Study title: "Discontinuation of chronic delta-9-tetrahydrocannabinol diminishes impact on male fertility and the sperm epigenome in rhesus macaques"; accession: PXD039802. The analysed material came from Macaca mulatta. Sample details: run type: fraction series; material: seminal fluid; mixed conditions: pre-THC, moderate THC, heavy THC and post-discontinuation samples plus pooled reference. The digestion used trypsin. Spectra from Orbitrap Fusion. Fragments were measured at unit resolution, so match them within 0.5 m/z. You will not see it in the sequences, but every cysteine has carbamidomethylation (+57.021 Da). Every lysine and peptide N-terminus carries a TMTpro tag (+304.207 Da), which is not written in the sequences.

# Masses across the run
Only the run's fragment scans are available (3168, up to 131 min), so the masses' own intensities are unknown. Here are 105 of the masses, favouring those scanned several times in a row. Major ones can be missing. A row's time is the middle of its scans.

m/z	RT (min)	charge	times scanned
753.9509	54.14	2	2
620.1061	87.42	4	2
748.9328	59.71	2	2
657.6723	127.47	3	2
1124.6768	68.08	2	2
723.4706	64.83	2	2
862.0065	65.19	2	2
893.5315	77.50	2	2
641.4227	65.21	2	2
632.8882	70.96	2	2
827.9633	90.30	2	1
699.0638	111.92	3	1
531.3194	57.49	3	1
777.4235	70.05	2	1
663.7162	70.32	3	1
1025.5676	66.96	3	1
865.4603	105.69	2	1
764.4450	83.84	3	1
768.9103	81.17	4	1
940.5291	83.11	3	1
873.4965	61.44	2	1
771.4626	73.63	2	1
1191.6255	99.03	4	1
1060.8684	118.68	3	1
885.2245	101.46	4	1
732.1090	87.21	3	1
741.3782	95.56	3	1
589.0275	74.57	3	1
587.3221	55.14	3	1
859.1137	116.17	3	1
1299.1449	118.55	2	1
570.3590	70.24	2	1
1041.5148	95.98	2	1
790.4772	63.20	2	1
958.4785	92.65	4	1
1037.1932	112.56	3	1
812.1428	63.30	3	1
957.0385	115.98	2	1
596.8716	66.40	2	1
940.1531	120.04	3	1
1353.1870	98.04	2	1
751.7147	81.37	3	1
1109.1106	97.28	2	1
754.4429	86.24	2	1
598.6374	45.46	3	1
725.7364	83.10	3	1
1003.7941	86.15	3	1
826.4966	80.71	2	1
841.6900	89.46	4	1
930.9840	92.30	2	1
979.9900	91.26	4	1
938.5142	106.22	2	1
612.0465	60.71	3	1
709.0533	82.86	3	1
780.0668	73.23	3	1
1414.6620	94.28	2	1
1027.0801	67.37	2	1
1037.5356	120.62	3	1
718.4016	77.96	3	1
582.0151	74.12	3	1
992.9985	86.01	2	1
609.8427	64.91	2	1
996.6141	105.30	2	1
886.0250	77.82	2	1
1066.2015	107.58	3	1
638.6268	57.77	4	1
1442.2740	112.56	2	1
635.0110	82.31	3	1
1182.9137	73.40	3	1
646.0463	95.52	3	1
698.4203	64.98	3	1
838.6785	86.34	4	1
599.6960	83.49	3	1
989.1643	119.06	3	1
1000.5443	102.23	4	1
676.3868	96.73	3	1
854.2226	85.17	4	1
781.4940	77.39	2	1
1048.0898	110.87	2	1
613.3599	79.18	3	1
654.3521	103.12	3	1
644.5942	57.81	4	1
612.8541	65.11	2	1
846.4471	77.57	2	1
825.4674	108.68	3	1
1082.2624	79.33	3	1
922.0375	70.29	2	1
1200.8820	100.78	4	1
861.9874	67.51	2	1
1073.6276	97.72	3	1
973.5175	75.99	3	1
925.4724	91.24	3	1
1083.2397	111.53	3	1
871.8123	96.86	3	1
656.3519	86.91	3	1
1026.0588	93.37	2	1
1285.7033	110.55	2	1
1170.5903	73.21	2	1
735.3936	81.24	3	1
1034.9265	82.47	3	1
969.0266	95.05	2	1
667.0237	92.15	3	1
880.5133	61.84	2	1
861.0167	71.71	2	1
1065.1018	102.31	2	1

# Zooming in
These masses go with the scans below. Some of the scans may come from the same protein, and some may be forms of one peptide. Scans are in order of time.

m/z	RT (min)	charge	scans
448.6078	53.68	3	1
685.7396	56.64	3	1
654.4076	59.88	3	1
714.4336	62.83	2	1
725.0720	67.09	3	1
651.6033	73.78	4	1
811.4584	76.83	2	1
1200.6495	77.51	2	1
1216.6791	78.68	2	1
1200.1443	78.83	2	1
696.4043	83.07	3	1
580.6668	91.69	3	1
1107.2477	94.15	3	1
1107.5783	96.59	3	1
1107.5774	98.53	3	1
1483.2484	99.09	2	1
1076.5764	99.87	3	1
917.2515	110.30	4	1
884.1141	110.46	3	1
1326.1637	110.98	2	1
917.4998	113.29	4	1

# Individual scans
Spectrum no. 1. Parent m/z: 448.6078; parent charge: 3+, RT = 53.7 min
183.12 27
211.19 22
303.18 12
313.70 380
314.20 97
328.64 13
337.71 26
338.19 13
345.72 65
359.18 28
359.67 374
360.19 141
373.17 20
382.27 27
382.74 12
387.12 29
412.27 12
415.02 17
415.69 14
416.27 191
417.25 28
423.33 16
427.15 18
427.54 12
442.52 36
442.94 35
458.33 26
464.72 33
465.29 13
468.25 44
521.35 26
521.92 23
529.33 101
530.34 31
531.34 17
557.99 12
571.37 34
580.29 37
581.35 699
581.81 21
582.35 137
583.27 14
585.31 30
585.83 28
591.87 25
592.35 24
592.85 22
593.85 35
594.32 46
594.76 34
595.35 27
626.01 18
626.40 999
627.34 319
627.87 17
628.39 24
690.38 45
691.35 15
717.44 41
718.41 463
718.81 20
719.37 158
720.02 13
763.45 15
Assignments:
m/z 416.27: y3 +LQR
m/z 529.33: y4 +I
m/z 626.40: y5 +P
m/z 313.70: y5++
m/z 763.45: y6 +H
m/z 382.27: y6++
m/z 468.25: b1 +Y
m/z 581.35: b2 +L
m/z 718.41: b3 +H
m/z 359.67: b3++
m/z 521.35: b6++ +PIL
m/z 585.31: b7++ +Q
m/z 690.38: a3
m/z 417.25: y3 isotope
m/z 530.34: y4 isotope
m/z 627.34: y5 isotope
Top candidate: YLHPILQR (confident, 99%)

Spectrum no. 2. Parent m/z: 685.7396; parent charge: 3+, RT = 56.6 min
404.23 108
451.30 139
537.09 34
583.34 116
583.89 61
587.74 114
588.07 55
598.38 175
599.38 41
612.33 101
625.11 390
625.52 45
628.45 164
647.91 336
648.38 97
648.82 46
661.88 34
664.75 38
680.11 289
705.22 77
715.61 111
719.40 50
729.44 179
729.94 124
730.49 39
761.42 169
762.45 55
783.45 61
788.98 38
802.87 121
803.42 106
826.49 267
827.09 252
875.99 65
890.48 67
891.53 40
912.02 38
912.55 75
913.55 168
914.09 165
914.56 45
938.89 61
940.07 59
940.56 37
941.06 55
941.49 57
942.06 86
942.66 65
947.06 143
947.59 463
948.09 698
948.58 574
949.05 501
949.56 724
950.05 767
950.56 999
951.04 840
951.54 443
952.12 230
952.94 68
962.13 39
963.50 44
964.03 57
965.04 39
Assignments:
m/z 451.30: y1 +K
m/z 598.38: y2 +F
m/z 761.42: y3 +Y
m/z 890.48: y4 +E
m/z 661.88: y5++ +K
m/z 826.49: y8++ +SQN
m/z 404.23: b1 +V
m/z 583.34: b5++
m/z 647.91: b6++ +E
m/z 729.44: b7++ +Y
m/z 802.87: b8++ +F
m/z 680.11: precursor-H2O+++
m/z 599.38: y2 isotope
m/z 762.45: y3 isotope
m/z 891.53: y4 isotope
Top candidate: VSQNKEYFK (fairly confident, 90%)

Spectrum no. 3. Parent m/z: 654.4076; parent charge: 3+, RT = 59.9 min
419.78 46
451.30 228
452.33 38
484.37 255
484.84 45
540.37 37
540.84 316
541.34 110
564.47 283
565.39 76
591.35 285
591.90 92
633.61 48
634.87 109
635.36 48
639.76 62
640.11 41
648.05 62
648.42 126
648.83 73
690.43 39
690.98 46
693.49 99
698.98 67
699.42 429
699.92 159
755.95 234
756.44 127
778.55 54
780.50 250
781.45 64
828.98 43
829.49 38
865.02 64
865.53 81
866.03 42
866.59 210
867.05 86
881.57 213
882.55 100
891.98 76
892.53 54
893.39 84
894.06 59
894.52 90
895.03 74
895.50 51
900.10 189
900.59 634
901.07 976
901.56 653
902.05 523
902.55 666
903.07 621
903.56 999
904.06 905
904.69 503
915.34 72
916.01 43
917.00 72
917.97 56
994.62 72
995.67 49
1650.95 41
Assignments:
m/z 451.30: y1 +K
m/z 564.47: y2 +L
m/z 693.49: y3 +E
m/z 780.50: y4 +S
m/z 881.57: y5 +T
m/z 994.62: y6 +L
m/z 778.55: y8++ +KE
m/z 419.78: b2++ +TK
m/z 484.37: b3++ +E
m/z 540.84: b4++ +L
m/z 591.35: b5++ +T
m/z 634.87: b6++ +S
m/z 699.42: b7++ +E
m/z 755.95: b8++ +L
m/z 690.43: b7-H2O++
m/z 648.42: precursor-H2O+++
m/z 452.33: y1 isotope
m/z 565.39: y2 isotope
m/z 781.45: y4 isotope
m/z 882.55: y5 isotope
m/z 995.67: y6 isotope
Top candidate: TKELTSELK (confident, 99%)

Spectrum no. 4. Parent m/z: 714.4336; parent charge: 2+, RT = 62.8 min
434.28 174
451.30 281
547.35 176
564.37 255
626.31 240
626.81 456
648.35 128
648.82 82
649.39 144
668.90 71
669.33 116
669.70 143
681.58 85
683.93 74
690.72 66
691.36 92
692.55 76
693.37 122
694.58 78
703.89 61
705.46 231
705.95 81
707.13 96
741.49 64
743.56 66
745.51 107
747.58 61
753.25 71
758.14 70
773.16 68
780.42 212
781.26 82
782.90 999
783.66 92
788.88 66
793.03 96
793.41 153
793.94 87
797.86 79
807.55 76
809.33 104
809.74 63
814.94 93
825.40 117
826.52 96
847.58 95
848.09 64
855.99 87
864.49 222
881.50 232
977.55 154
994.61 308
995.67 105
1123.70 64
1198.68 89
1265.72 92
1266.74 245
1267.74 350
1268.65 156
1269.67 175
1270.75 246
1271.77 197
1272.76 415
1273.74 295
Against scan 3, this peptide measures about 533.35 Da lighter. Recurring here: scan 3's y1, y2, y3, y4, y5 and y6.
Assignments:
m/z 451.30: y1 +K
m/z 564.37: y2 +L
m/z 693.37: y3 +E
m/z 780.42: y4 +S
m/z 881.50: y5 +T
m/z 994.61: y6 +L
m/z 434.28: b1 +E
m/z 547.35: b2 +L
m/z 648.35: b3 +T
m/z 864.49: b5 +SE
m/z 977.55: b6 +L
m/z 705.46: precursor-H2O++
m/z 781.26: y4 isotope
m/z 995.67: y6 isotope
Top candidate: ELTSELK (confident, 99%)

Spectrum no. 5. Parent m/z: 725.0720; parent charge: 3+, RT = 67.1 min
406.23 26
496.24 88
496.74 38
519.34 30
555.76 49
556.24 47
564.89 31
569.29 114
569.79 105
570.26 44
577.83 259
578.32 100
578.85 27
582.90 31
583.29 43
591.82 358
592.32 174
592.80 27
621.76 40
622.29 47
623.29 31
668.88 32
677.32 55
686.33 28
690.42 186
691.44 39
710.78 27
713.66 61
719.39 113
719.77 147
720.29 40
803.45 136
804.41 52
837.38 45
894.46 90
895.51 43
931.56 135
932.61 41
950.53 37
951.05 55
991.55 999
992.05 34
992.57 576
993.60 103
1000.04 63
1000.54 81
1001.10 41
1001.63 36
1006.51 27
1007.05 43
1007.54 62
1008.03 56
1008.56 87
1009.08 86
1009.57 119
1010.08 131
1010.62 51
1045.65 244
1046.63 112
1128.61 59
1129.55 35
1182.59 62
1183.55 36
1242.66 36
Assignments:
m/z 837.38: y7
m/z 894.46: y8 +G
m/z 991.55: y9 +P
m/z 496.24: y9++
m/z 1128.61: y10 +H
m/z 564.89: y10++
m/z 1242.66: y11 +N
m/z 621.76: y11++
m/z 406.23: b1 +T
m/z 690.42: b4 +LGN
m/z 803.45: b5 +I
m/z 931.56: b6 +Q
m/z 1045.65: b7 +N
m/z 1182.59: b8 +H
m/z 591.82: b8++
m/z 668.88: b10++ +PG
m/z 950.53: b15++
m/z 1000.54: b16++ +V
m/z 719.39: precursor-H2O+++
m/z 691.44: b4 isotope
m/z 804.41: b5 isotope
m/z 895.51: y8 isotope
m/z 932.61: b6 isotope
m/z 1046.63: b7 isotope
m/z 1129.55: y10 isotope
m/z 1183.55: b8 isotope
Top candidate: TLGNIQNHPGLTSYVVR (confident, 99%)

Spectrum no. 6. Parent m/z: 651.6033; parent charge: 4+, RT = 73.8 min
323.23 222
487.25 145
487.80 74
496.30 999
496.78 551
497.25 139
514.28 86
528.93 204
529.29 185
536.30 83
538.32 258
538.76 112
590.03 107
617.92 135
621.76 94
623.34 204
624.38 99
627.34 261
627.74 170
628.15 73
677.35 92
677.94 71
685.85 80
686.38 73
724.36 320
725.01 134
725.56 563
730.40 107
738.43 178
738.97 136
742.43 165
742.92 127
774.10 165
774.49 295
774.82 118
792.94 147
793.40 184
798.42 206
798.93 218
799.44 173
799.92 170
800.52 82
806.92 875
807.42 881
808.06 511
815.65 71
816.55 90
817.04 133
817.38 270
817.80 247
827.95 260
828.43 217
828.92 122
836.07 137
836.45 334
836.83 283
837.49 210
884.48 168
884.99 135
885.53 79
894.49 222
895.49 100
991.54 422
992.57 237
Compared with scan 5, this peptide measures about 430.19 Da heavier. Shared peaks include that scan's y7, y8, y9, y9++ and y11++. Shifted by that mass, divided by the ion's charge: that scan's b1 to 836.45 (b5 here), b8++ to 807.42 (b12++ here).
Assignments:
m/z 536.30: y4
m/z 623.34: y5 +S
m/z 724.36: y6 +T
m/z 837.49: y7 +L
m/z 894.49: y8 +G
m/z 991.54: y9 +P
m/z 496.30: y9++
m/z 621.76: y11++ +NH
m/z 685.85: y12++ +Q
m/z 742.43: y13++ +I
m/z 827.95: y15++ +GN
m/z 836.45: b5
m/z 738.43: b11++
m/z 807.42: b12++ +H
m/z 624.38: y5 isotope
m/z 895.49: y8 isotope
m/z 992.57: y9 isotope
Top candidate: PGEFTLGNIQNHPGLTSYVVR (confident, 99%)

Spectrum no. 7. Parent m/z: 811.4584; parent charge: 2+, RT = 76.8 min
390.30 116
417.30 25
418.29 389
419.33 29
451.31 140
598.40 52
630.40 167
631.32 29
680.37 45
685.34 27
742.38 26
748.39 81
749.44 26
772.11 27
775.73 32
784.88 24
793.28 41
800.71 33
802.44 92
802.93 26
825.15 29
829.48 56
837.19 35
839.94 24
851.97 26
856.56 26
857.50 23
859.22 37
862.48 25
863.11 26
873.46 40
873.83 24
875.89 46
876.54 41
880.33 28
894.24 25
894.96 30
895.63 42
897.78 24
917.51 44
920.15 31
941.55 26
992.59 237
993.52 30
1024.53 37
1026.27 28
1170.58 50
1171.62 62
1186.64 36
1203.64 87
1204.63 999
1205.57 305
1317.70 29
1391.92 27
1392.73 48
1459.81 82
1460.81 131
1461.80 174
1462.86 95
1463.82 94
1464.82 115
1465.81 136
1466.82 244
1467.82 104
Assignments:
m/z 451.31: y1 +K
m/z 598.40: y2 +F
m/z 685.34: y3 +S
m/z 742.38: y4 +G
m/z 829.48: y5 +S
m/z 992.59: y6 +Y
m/z 1204.63: y8 +PD
m/z 418.29: b1 +I
m/z 630.40: b3 +PD
m/z 1024.53: b7
m/z 1171.62: b8 +F
m/z 1186.64: y8-H2O
m/z 862.48: b5-H2O
m/z 390.30: a1
m/z 802.44: precursor-H2O++
m/z 419.33: b1 isotope
m/z 631.32: b3 isotope
m/z 993.52: y6 isotope
m/z 1205.57: y8 isotope
Top candidate: IPDYSGSFK (confident, 99%)

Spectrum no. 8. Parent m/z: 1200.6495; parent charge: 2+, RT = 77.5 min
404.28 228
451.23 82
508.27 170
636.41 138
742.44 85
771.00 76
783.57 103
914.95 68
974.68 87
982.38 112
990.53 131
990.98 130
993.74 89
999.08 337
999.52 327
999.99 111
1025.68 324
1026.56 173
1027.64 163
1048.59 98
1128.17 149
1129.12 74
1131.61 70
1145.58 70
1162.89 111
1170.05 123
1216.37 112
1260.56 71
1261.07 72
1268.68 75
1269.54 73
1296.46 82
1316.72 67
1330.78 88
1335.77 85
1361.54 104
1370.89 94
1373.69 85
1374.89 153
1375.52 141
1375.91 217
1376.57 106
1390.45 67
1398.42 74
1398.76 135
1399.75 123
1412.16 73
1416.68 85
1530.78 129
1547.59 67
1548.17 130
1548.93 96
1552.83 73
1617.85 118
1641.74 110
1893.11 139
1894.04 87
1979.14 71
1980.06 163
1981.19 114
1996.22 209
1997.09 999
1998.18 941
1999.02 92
Assignments:
m/z 451.23: y1 +K
m/z 508.27: y2 +G
m/z 636.41: y3 +Q
m/z 783.57: y4 +F
m/z 1025.68: y6 +NQ
m/z 1416.68: y9 +FQ(deam)D
m/z 1530.78: y10 +N
m/z 1997.09: y14
m/z 999.08: y14++
m/z 404.28: b1 +V
m/z 742.44: b4 +PLQ
m/z 1131.61: b7 +QNF
m/z 1260.56: b8 +Q(deam)
m/z 1375.91: b9 +D
m/z 1617.85: b11 +NQ
m/z 1893.11: b13 +FQ
m/z 1398.76: y9-H2O
m/z 1641.74: y11-NH3
m/z 1979.14: y14-H2O
m/z 1980.06: y14-NH3
m/z 1026.56: y6 isotope
m/z 1399.75: y9-H2O isotope
m/z 1894.04: b13 isotope
m/z 1981.19: y14-NH3 isotope
m/z 1998.18: y14 isotope
Top candidate: VPLQQNFQ(deam)DNQFQGK (tentative, 60%); VPLQQNFQDNQ(deam)FQGK (doubtful, 20%); VPLQQNFQDN(deam)QFQGK (doubtful, 10%)
Localization is not certain.

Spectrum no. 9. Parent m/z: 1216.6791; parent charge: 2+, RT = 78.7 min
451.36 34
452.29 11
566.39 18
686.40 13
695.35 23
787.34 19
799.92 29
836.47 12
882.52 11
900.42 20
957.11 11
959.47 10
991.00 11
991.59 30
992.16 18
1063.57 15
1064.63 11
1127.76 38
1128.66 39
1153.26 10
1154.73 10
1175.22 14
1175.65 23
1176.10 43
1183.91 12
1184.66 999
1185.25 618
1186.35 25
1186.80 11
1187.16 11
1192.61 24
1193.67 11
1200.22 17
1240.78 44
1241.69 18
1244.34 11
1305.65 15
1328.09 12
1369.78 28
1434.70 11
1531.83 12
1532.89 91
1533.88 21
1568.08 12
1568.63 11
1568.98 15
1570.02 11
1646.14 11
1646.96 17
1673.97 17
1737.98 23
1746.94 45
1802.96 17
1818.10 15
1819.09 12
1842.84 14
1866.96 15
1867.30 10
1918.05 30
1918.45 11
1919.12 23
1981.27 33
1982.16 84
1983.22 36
Assignments:
m/z 451.36: y1 +K
m/z 566.39: y2 +D
m/z 695.35: y3 +E
m/z 1127.76: y4 +K
m/z 1240.78: y5 +L
m/z 1369.78: y6 +E
m/z 1532.89: y7 +Y
m/z 1746.94: y9 +TI
m/z 1981.27: y11 +YA
m/z 900.42: b5
m/z 1063.57: b6 +Y
m/z 1192.61: b7 +E
m/z 1305.65: b8 +L
m/z 1737.98: b9 +K
m/z 1982.16: b11 +ED
m/z 1175.65: b7-NH3
m/z 1064.63: b6 isotope
m/z 1193.67: b7 isotope
m/z 1241.69: y5 isotope
m/z 1533.88: y7 isotope
m/z 1983.22: b11 isotope
Top candidate: M(ox)YATIYELKEDK (confident, 99%)

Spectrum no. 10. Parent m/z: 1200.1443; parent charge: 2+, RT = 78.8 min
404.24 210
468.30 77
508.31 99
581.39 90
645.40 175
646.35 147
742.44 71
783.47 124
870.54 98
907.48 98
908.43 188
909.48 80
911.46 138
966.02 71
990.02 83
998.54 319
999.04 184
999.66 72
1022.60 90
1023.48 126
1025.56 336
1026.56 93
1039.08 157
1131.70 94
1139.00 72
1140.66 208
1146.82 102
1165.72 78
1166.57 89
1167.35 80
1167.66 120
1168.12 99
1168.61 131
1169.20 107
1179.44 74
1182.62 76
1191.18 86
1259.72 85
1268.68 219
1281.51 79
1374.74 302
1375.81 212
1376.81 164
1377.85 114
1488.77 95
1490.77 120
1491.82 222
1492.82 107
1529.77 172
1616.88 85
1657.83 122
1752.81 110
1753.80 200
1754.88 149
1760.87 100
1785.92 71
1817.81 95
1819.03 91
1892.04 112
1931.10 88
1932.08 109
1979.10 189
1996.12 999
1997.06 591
Assignments:
m/z 508.31: y2 +GK
m/z 783.47: y4 +FQ
m/z 911.46: y5 +Q
m/z 1025.56: y6 +N
m/z 1140.66: y7 +D
m/z 1268.68: y8 +Q
m/z 1529.77: y10 +NF
m/z 1657.83: y11 +Q
m/z 1785.92: y12 +Q
m/z 1996.12: y14 +PL
m/z 998.54: y14++
m/z 404.24: b1 +V
m/z 742.44: b4 +PLQ
m/z 870.54: b5 +Q
m/z 1131.70: b7 +NF
m/z 1259.72: b8 +Q
m/z 1374.74: b9 +D
m/z 1488.77: b10 +N
m/z 1616.88: b11 +Q
m/z 1892.04: b13 +FQ
m/z 1191.18: precursor-H2O++
m/z 1026.56: y6 isotope
m/z 1375.81: b9 isotope
m/z 1997.06: y14 isotope
Top candidate: VPLQQNFQDNQFQGK (fairly confident, 90%)

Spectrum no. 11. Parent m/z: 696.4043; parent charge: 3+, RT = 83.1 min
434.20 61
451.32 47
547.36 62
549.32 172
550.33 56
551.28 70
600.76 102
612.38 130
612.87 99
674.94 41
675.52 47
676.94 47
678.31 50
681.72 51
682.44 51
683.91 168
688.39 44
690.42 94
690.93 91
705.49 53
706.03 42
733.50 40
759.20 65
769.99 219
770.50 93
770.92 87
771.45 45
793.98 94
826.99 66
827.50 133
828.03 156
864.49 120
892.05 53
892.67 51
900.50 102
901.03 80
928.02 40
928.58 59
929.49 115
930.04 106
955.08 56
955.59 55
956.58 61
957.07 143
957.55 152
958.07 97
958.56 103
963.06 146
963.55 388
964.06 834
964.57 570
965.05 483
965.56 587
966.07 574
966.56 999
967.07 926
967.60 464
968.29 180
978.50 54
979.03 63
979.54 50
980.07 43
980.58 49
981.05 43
Against scan 4, this peptide measures about 659.34 Da heavier. The peaks in common include that scan's b1, b2 and b5.
Assignments:
m/z 549.32: y4
m/z 678.31: y5 +E
m/z 612.38: y7++ +LK
m/z 676.94: y8++ +E
m/z 434.20: b1 +E
m/z 547.36: b2 +L
m/z 864.49: b5 +TSE
m/z 705.49: b7++ +LK
m/z 769.99: b8++ +E
m/z 826.99: b9++ +N
m/z 900.50: b10++ +F
m/z 957.07: b11++ +I
m/z 690.42: precursor-H2O+++
m/z 550.33: y4 isotope
Top candidate: ELTSELKENFIR (fairly confident, 90%)

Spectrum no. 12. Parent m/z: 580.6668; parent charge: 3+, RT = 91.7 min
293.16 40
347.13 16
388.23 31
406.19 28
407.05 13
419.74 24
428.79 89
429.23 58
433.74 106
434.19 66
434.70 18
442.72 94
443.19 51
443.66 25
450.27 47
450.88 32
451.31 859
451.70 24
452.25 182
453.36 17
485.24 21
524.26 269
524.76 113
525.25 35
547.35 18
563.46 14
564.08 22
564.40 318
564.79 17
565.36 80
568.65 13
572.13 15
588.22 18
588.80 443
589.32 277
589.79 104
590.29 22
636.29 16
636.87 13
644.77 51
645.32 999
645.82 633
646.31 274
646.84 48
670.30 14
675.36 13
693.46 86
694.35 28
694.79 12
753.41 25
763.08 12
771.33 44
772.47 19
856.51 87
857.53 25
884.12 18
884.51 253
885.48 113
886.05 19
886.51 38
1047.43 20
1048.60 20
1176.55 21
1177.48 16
Assignments:
m/z 451.31: y1 +K
m/z 564.40: y2 +L
m/z 693.46: y3 +E
m/z 856.51: y4 +Y
m/z 428.79: y4++
m/z 485.24: y5++ +I
m/z 771.33: b4
m/z 884.51: b5 +I
m/z 442.72: b5++
m/z 1047.43: b6 +Y
m/z 524.26: b6++
m/z 1176.55: b7 +E
m/z 588.80: b7++
m/z 645.32: b8++ +L
m/z 419.74: y4-H2O++
m/z 753.41: b4-H2O
m/z 433.74: b5-H2O++
m/z 694.35: y3 isotope
m/z 772.47: b4 isotope
m/z 857.53: y4 isotope
m/z 885.48: b5 isotope
m/z 1177.48: b7 isotope
Top candidate: MYATIYELK (confident, 99%)

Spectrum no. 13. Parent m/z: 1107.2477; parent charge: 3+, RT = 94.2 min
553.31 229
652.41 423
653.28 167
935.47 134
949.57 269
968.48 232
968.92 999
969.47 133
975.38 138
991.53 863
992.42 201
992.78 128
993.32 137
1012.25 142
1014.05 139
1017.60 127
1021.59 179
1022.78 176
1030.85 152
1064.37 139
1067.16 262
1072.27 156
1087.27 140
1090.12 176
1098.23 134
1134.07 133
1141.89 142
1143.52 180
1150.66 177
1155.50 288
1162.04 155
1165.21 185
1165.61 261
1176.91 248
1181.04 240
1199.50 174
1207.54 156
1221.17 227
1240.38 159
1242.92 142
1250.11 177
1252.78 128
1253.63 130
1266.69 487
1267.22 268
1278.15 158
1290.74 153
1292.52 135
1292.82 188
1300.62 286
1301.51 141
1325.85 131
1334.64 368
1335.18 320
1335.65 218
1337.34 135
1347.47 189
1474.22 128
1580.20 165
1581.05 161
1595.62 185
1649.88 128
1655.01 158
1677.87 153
Assignments:
m/z 991.53: y9
m/z 1655.01: y15
m/z 935.47: y17++ +TL
m/z 1334.64: y25++
m/z 553.31: b2 +TF
m/z 652.41: b3 +V
m/z 1021.59: b7
m/z 975.38: b16++
m/z 1165.21: b19++ +QNH
m/z 1474.22: b25++
m/z 653.28: b3 isotope
m/z 992.42: y9 isotope
Top candidate: TFVPGSQPGEFTLGNIQNHPGLTSYVVR (fairly confident, 90%)

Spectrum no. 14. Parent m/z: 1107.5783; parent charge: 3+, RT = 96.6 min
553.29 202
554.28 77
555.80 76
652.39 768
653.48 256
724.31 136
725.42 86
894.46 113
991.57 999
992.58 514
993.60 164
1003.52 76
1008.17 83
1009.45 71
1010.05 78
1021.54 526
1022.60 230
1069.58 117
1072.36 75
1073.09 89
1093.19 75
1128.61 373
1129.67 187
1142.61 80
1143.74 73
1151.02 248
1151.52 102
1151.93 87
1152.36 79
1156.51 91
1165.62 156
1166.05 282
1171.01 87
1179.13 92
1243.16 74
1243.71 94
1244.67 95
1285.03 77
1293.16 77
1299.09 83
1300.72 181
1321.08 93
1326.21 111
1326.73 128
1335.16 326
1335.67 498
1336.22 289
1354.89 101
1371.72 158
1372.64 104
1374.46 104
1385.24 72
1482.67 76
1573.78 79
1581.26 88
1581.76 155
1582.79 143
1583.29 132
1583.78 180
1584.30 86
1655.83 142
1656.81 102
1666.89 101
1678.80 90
Relative to scan 13, the neutral mass is about 0.99 Da heavier. Shared peaks include scan 13's b2, b3, b7 and y9.
Assignments:
m/z 724.31: y6
m/z 894.46: y8 +GL
m/z 991.57: y9 +P
m/z 1128.61: y10 +H
m/z 1243.71: y11 +N(deam)
m/z 1371.72: y12 +Q
m/z 1655.83: y15 +GNI
m/z 1009.45: y18++ +FTL
m/z 1151.02: y21++ +PGE
m/z 1335.67: y25++
m/z 553.29: b2 +TF
m/z 652.39: b3 +V
m/z 1021.54: b7
m/z 1166.05: b19++
m/z 1299.09: b22++ +PGL
m/z 1573.78: b27++
m/z 1581.76: y14-NH3
m/z 1093.19: y20-H2O++
m/z 1326.21: y25-H2O++
m/z 1003.52: b7-H2O
m/z 554.28: b2 isotope
m/z 653.48: b3 isotope
m/z 992.58: y9 isotope
m/z 1022.60: b7 isotope
m/z 1129.67: y10 isotope
m/z 1372.64: y12 isotope
m/z 1582.79: y14-NH3 isotope
m/z 1656.81: y15 isotope
Top candidate: TFVPGSQPGEFTLGNIQN(deam)HPGLTSYVVR (fairly confident, 85%); anything else (doubtful, 15%)

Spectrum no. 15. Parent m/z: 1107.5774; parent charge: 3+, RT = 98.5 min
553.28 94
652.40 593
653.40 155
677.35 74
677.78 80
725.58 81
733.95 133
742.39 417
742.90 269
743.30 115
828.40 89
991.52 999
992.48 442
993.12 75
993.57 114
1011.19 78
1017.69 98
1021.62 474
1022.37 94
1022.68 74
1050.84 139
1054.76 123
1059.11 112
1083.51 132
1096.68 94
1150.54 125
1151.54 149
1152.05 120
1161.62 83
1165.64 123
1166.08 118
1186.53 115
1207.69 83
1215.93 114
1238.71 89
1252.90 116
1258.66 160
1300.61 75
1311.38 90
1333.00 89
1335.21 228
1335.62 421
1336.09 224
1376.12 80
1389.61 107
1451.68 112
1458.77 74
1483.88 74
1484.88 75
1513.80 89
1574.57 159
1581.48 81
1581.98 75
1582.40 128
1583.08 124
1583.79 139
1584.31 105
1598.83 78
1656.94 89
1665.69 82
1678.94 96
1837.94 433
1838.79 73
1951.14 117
The same precursor as scan 14, but 2 min later. A modification may sit on another residue here, which would move the fragments between the two sites. Shared peaks include that scan's b2, b3, b7, b19++, y9, y21++ and y25++.
Assignments:
m/z 991.52: y9
m/z 1483.88: y13
m/z 742.39: y13++
m/z 1598.83: y14 +N(deam)
m/z 828.40: y15++ +G
m/z 1150.54: y21++
m/z 1335.62: y25++
m/z 553.28: b2 +TF
m/z 652.40: b3 +V
m/z 1021.62: b7
m/z 1451.68: b11
m/z 1665.69: b13 +TL
m/z 1837.94: b15 +GN(deam)
m/z 1951.14: b16 +I
m/z 1165.64: b19++ +QNH
m/z 1581.98: y14-NH3
m/z 653.40: b3 isotope
m/z 992.48: y9 isotope
m/z 1484.88: y13 isotope
m/z 1838.79: b15 isotope
Top candidate: TFVPGSQPGEFTLGN(deam)IQNHPGLTSYVVR (fairly confident, 85%); anything else (doubtful, 15%)

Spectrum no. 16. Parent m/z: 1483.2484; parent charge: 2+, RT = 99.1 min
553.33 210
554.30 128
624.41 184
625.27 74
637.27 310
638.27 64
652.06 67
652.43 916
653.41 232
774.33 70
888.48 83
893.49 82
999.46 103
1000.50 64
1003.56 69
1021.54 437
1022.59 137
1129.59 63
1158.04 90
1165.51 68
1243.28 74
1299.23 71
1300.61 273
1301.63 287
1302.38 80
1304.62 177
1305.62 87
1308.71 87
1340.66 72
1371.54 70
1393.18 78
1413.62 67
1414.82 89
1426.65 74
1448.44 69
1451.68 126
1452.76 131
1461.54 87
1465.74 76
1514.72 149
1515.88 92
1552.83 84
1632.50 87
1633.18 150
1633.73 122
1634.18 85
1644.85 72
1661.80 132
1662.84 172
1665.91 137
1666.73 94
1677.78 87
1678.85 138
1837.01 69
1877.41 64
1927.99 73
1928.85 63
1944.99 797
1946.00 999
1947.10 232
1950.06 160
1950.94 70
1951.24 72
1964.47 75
Relative to scan 13, this peptide measures about 354.24 Da lighter. The peaks in common include that scan's b2, b3 and b7. Shifted by that mass: that scan's y9 to 637.27 (y6 here), y15 to 1300.61 (y12 here).
Assignments:
m/z 637.27: y6
m/z 774.33: y7 +H
m/z 888.48: y8 +N
m/z 1129.59: y10 +IQ
m/z 1300.61: y12 +GN
m/z 1413.62: y13 +L
m/z 1514.72: y14 +T
m/z 1661.80: y15 +F
m/z 1944.99: y18 +PGE
m/z 1158.04: y22++
m/z 553.33: b2 +TF
m/z 652.43: b3 +V
m/z 893.49: b6 +PGS
m/z 1021.54: b7 +Q
m/z 1304.62: b10 +PGE
m/z 1451.68: b11 +F
m/z 1552.83: b12 +T
m/z 1665.91: b13 +L
m/z 1837.01: b15 +GN
m/z 1950.06: b16 +I
m/z 999.46: y9-NH3
m/z 1644.85: y15-NH3
m/z 1927.99: y18-NH3
m/z 1003.56: b7-H2O
m/z 624.41: a3
m/z 638.27: y6 isotope
m/z 653.41: b3 isotope
m/z 1000.50: y9-NH3 isotope
m/z 1022.59: b7 isotope
m/z 1305.62: b10 isotope
m/z 1452.76: b11 isotope
m/z 1515.88: y14 isotope
m/z 1666.73: b13 isotope
m/z 1928.85: y18-NH3 isotope
m/z 1946.00: y18 isotope
m/z 1950.94: b16 isotope
Top candidate: TFVPGSQPGEFTLGNIQNHPGLTSY (confident, 99%)

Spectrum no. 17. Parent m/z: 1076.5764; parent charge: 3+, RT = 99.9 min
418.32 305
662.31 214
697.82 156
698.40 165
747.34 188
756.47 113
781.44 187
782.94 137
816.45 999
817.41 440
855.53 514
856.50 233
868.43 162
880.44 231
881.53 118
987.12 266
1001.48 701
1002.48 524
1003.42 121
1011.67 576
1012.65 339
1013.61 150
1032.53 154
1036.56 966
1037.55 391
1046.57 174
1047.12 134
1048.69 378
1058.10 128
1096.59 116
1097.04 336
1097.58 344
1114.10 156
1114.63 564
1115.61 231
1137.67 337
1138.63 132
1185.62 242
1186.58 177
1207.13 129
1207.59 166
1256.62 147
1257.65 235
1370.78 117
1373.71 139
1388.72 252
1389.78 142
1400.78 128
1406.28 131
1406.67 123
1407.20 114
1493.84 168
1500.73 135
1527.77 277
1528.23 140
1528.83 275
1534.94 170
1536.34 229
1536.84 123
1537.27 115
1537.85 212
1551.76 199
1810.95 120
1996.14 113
Assignments:
m/z 816.45: y8
m/z 1001.48: y10 +GQ
m/z 1114.63: y11 +I
m/z 1185.62: y12 +A
m/z 1256.62: y13 +A
m/z 418.32: b1 +L
m/z 756.47: b4 +PQL
m/z 855.53: b5 +V
m/z 1011.67: b7 +GV
m/z 1114.10: b21++
m/z 1207.13: b23++ +GQ
m/z 1096.59: y11-H2O
m/z 1097.58: y11-NH3
m/z 1048.69: b20-H2O++
m/z 1527.77: b30++ or b12
m/z 817.41: y8 isotope
m/z 856.50: b5 isotope
m/z 1002.48: y10 isotope
m/z 1012.65: b7 isotope
m/z 1115.61: y11 isotope
m/z 1186.58: y12 isotope
Top candidate: LPQLVGVSTSLQGGSN(deam)GAAAIGQPSGELGTR (leaning, 80%); LPQLVGVSTSLQ(deam)GGSNGAAAIGQPSGELGTR (doubtful, 10%); anything else (doubtful, 10%)

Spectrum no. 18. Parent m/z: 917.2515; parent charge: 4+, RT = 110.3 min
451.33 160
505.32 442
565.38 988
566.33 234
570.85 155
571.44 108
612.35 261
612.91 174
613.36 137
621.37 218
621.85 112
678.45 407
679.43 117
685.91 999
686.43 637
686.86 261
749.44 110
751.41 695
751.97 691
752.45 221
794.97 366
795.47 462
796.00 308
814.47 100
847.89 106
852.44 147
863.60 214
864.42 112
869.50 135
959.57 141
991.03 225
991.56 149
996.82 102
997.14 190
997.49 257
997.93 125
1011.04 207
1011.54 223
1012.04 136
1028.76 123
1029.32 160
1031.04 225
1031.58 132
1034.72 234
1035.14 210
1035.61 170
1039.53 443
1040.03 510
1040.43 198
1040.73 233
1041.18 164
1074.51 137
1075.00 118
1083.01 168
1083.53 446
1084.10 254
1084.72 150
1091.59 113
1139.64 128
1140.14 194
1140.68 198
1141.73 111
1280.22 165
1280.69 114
Assignments:
m/z 451.33: y1 +K
m/z 565.38: y2 +N
m/z 678.45: y3 +I
m/z 749.44: y4 +A
m/z 863.60: y5 +N
m/z 1011.04: y16++
m/z 1040.03: y17++ +G
m/z 1083.53: y18++ +S
m/z 1139.64: y19++ +L
m/z 505.32: b2 +TV
m/z 869.50: b6
m/z 1140.68: b9 +TGI
m/z 959.57: b17++ or y6-NH3
m/z 566.33: y2 isotope
m/z 679.43: y3 isotope
m/z 864.42: y5 isotope
m/z 1141.73: b9 isotope
Top candidate: TVPPAVTGITFLSGGQSEEEASINLNAINK (fairly confident, 90%)

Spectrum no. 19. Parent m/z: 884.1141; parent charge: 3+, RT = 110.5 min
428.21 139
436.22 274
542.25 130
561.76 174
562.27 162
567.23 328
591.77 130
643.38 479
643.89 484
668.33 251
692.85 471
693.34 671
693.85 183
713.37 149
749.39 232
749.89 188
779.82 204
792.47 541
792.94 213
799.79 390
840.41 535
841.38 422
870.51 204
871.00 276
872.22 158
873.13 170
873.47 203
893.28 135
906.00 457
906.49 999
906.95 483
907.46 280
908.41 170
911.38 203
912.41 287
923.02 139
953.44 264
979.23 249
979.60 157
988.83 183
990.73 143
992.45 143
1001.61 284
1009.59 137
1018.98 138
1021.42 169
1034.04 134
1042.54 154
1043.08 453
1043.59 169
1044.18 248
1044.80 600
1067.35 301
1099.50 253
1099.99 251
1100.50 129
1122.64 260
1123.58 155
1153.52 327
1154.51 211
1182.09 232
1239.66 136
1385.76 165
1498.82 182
Assignments:
m/z 436.22: y3 +FNR
m/z 567.23: y4 +M
m/z 668.33: y5 +T
m/z 840.41: y7 +GD
m/z 911.38: y8 +A
m/z 1153.52: y10 +NQ
m/z 988.83: y17++
m/z 1009.59: b6
m/z 1122.64: b7 +I
m/z 643.38: b8++ +Y
m/z 692.85: b9++ +V
m/z 749.39: b10++ +I
m/z 870.51: b12++ +NQ
m/z 906.00: b13++ +A
m/z 1042.54: b16++ +GDT
m/z 1021.42: y9-H2O
m/z 992.45: b6-NH3 or b15++
m/z 1123.58: b7 isotope
m/z 1154.51: y10 isotope
Top candidate: QQLDYGIYVINQAGDTMFNR (confident, 99%)

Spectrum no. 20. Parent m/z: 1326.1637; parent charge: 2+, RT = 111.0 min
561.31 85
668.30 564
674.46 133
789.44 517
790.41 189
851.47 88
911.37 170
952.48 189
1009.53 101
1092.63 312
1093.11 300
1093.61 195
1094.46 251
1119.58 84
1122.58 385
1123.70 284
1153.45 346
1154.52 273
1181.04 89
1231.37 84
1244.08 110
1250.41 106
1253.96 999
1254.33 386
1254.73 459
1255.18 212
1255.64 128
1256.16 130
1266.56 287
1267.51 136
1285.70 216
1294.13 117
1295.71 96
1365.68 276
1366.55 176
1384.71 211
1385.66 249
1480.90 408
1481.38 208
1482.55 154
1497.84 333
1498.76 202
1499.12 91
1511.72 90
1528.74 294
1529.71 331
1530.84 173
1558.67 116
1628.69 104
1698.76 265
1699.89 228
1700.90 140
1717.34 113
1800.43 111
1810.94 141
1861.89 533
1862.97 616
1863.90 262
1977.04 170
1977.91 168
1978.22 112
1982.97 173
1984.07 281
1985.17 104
Assignments:
m/z 668.30: y5
m/z 911.37: y8 +AGD
m/z 1153.45: y10 +NQ
m/z 1266.56: y11 +I
m/z 1365.68: y12 +V
m/z 1528.74: y13 +Y
m/z 1698.76: y15 +GI
m/z 1861.89: y16 +Y
m/z 1977.04: y17 +D
m/z 561.31: b2 +QQ
m/z 674.46: b3 +L
m/z 789.44: b4 +D
m/z 952.48: b5 +Y
m/z 1009.53: b6 +G
m/z 1122.58: b7 +I
m/z 1285.70: b8 +Y
m/z 1384.71: b9 +V
m/z 1497.84: b10 +I
m/z 1810.94: b13 +NQA
m/z 1982.97: b15 +GD
m/z 1511.72: y13-NH3
m/z 790.41: b4 isotope
m/z 1123.70: b7 isotope
m/z 1154.52: y10 isotope
m/z 1267.51: y11 isotope
m/z 1366.55: y12 isotope
m/z 1498.76: b10 isotope
m/z 1529.71: y13 isotope
m/z 1699.89: y15 isotope
m/z 1862.97: y16 isotope
m/z 1977.91: y17 isotope
Top candidate: QQLDYGIYVINQAGDTMFNR as its M+1 isotope (confident, 98%)

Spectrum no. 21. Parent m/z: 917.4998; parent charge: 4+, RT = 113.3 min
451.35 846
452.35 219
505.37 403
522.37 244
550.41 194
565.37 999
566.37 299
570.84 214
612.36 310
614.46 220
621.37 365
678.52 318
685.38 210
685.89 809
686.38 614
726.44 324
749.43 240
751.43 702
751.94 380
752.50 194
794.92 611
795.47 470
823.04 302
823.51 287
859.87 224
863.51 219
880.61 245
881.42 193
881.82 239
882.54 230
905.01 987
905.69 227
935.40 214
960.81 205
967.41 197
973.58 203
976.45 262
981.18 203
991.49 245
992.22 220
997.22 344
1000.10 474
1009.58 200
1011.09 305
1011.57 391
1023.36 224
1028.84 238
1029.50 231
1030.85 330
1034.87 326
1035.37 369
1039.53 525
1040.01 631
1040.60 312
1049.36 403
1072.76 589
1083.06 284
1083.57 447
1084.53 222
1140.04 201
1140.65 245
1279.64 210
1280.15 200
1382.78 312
Assignments:
m/z 451.35: y1 +K
m/z 565.37: y2 +N
m/z 678.52: y3 +I
m/z 749.43: y4 +A
m/z 863.51: y5 +N
m/z 976.45: y6 +L
m/z 1011.09: y16++
m/z 1040.01: y17++ +G
m/z 1083.06: y18++ +S
m/z 1140.04: y19++ +L
m/z 505.37: b2 +TV
m/z 1140.65: b9
m/z 1072.76: y7-H2O
m/z 1009.58: b8-H2O
m/z 452.35: y1 isotope
m/z 566.37: y2 isotope
Top candidate: TVPPAVTGITFLSGGQSEEEASINLNAINK as its M+1 isotope (tentative, 50%); TVPPAVTGITFLSGGQSEEEASIN(deam)LNAINK (doubtful, 20%); TVPPAVTGITFLSGGQ(deam)SEEEASINLNAINK (doubtful, 15%); anything else (doubtful, 15%)

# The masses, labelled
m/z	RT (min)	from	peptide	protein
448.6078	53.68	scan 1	YLHPILQR	B4GALT1
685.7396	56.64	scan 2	VSQNKEYFK	LCN2
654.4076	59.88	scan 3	TKELTSELK	LCN2
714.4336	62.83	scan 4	ELTSELK	LCN2
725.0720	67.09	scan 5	TLGNIQNHPGLTSYVVR	LCN2
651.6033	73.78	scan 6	PGEFTLGNIQNHPGLTSYVVR	LCN2
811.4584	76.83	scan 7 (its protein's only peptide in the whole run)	IPDYSGSFK	BPI (rests on one peptide)
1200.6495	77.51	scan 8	VPLQQNFQ(deam)DNQFQGK (site uncertain)	LCN2
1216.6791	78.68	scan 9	M(ox)YATIYELKEDK	LCN2
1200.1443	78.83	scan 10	VPLQQNFQDNQFQGK	LCN2
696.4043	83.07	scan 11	ELTSELKENFIR	LCN2
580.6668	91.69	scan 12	MYATIYELK	LCN2
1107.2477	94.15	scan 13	TFVPGSQPGEFTLGNIQNHPGLTSYVVR	LCN2
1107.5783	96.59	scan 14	TFVPGSQPGEFTLGNIQN(deam)HPGLTSYVVR	LCN2
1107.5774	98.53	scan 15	TFVPGSQPGEFTLGN(deam)IQNHPGLTSYVVR	LCN2
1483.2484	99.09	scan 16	TFVPGSQPGEFTLGNIQNHPGLTSY	LCN2
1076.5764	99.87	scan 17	LPQLVGVSTSLQGGSN(deam)GAAAIGQPSGELGTR (uncertain)	B4GALT1
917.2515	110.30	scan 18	TVPPAVTGITFLSGGQSEEEASINLNAINK	ALDOA
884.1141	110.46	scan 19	QQLDYGIYVINQAGDTMFNR	B4GALT1
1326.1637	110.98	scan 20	QQLDYGIYVINQAGDTMFNR as its M+1 isotope	B4GALT1
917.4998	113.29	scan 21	TVPPAVTGITFLSGGQSEEEASINLNAINK as its M+1 isotope (modification uncertain)	ALDOA

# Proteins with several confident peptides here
- Scans 1, 17, 19 and 20: 3 peptides of Beta-1,4-galactosyltransferase (B4GALT1, F6WPI5). These scans cover residues 50-80 and 197-224 of its 398 residues.
- Scans 2, 3, 4, 5, 6, 8, 9, 10, 11, 12, 13, 14, 15 and 16: 11 peptides of Lipocalin 2 (LCN2, H9H4D4). These scans cover residues 75-89, 110-121, 141-168, 185-193 and 200-213 of its 237 residues.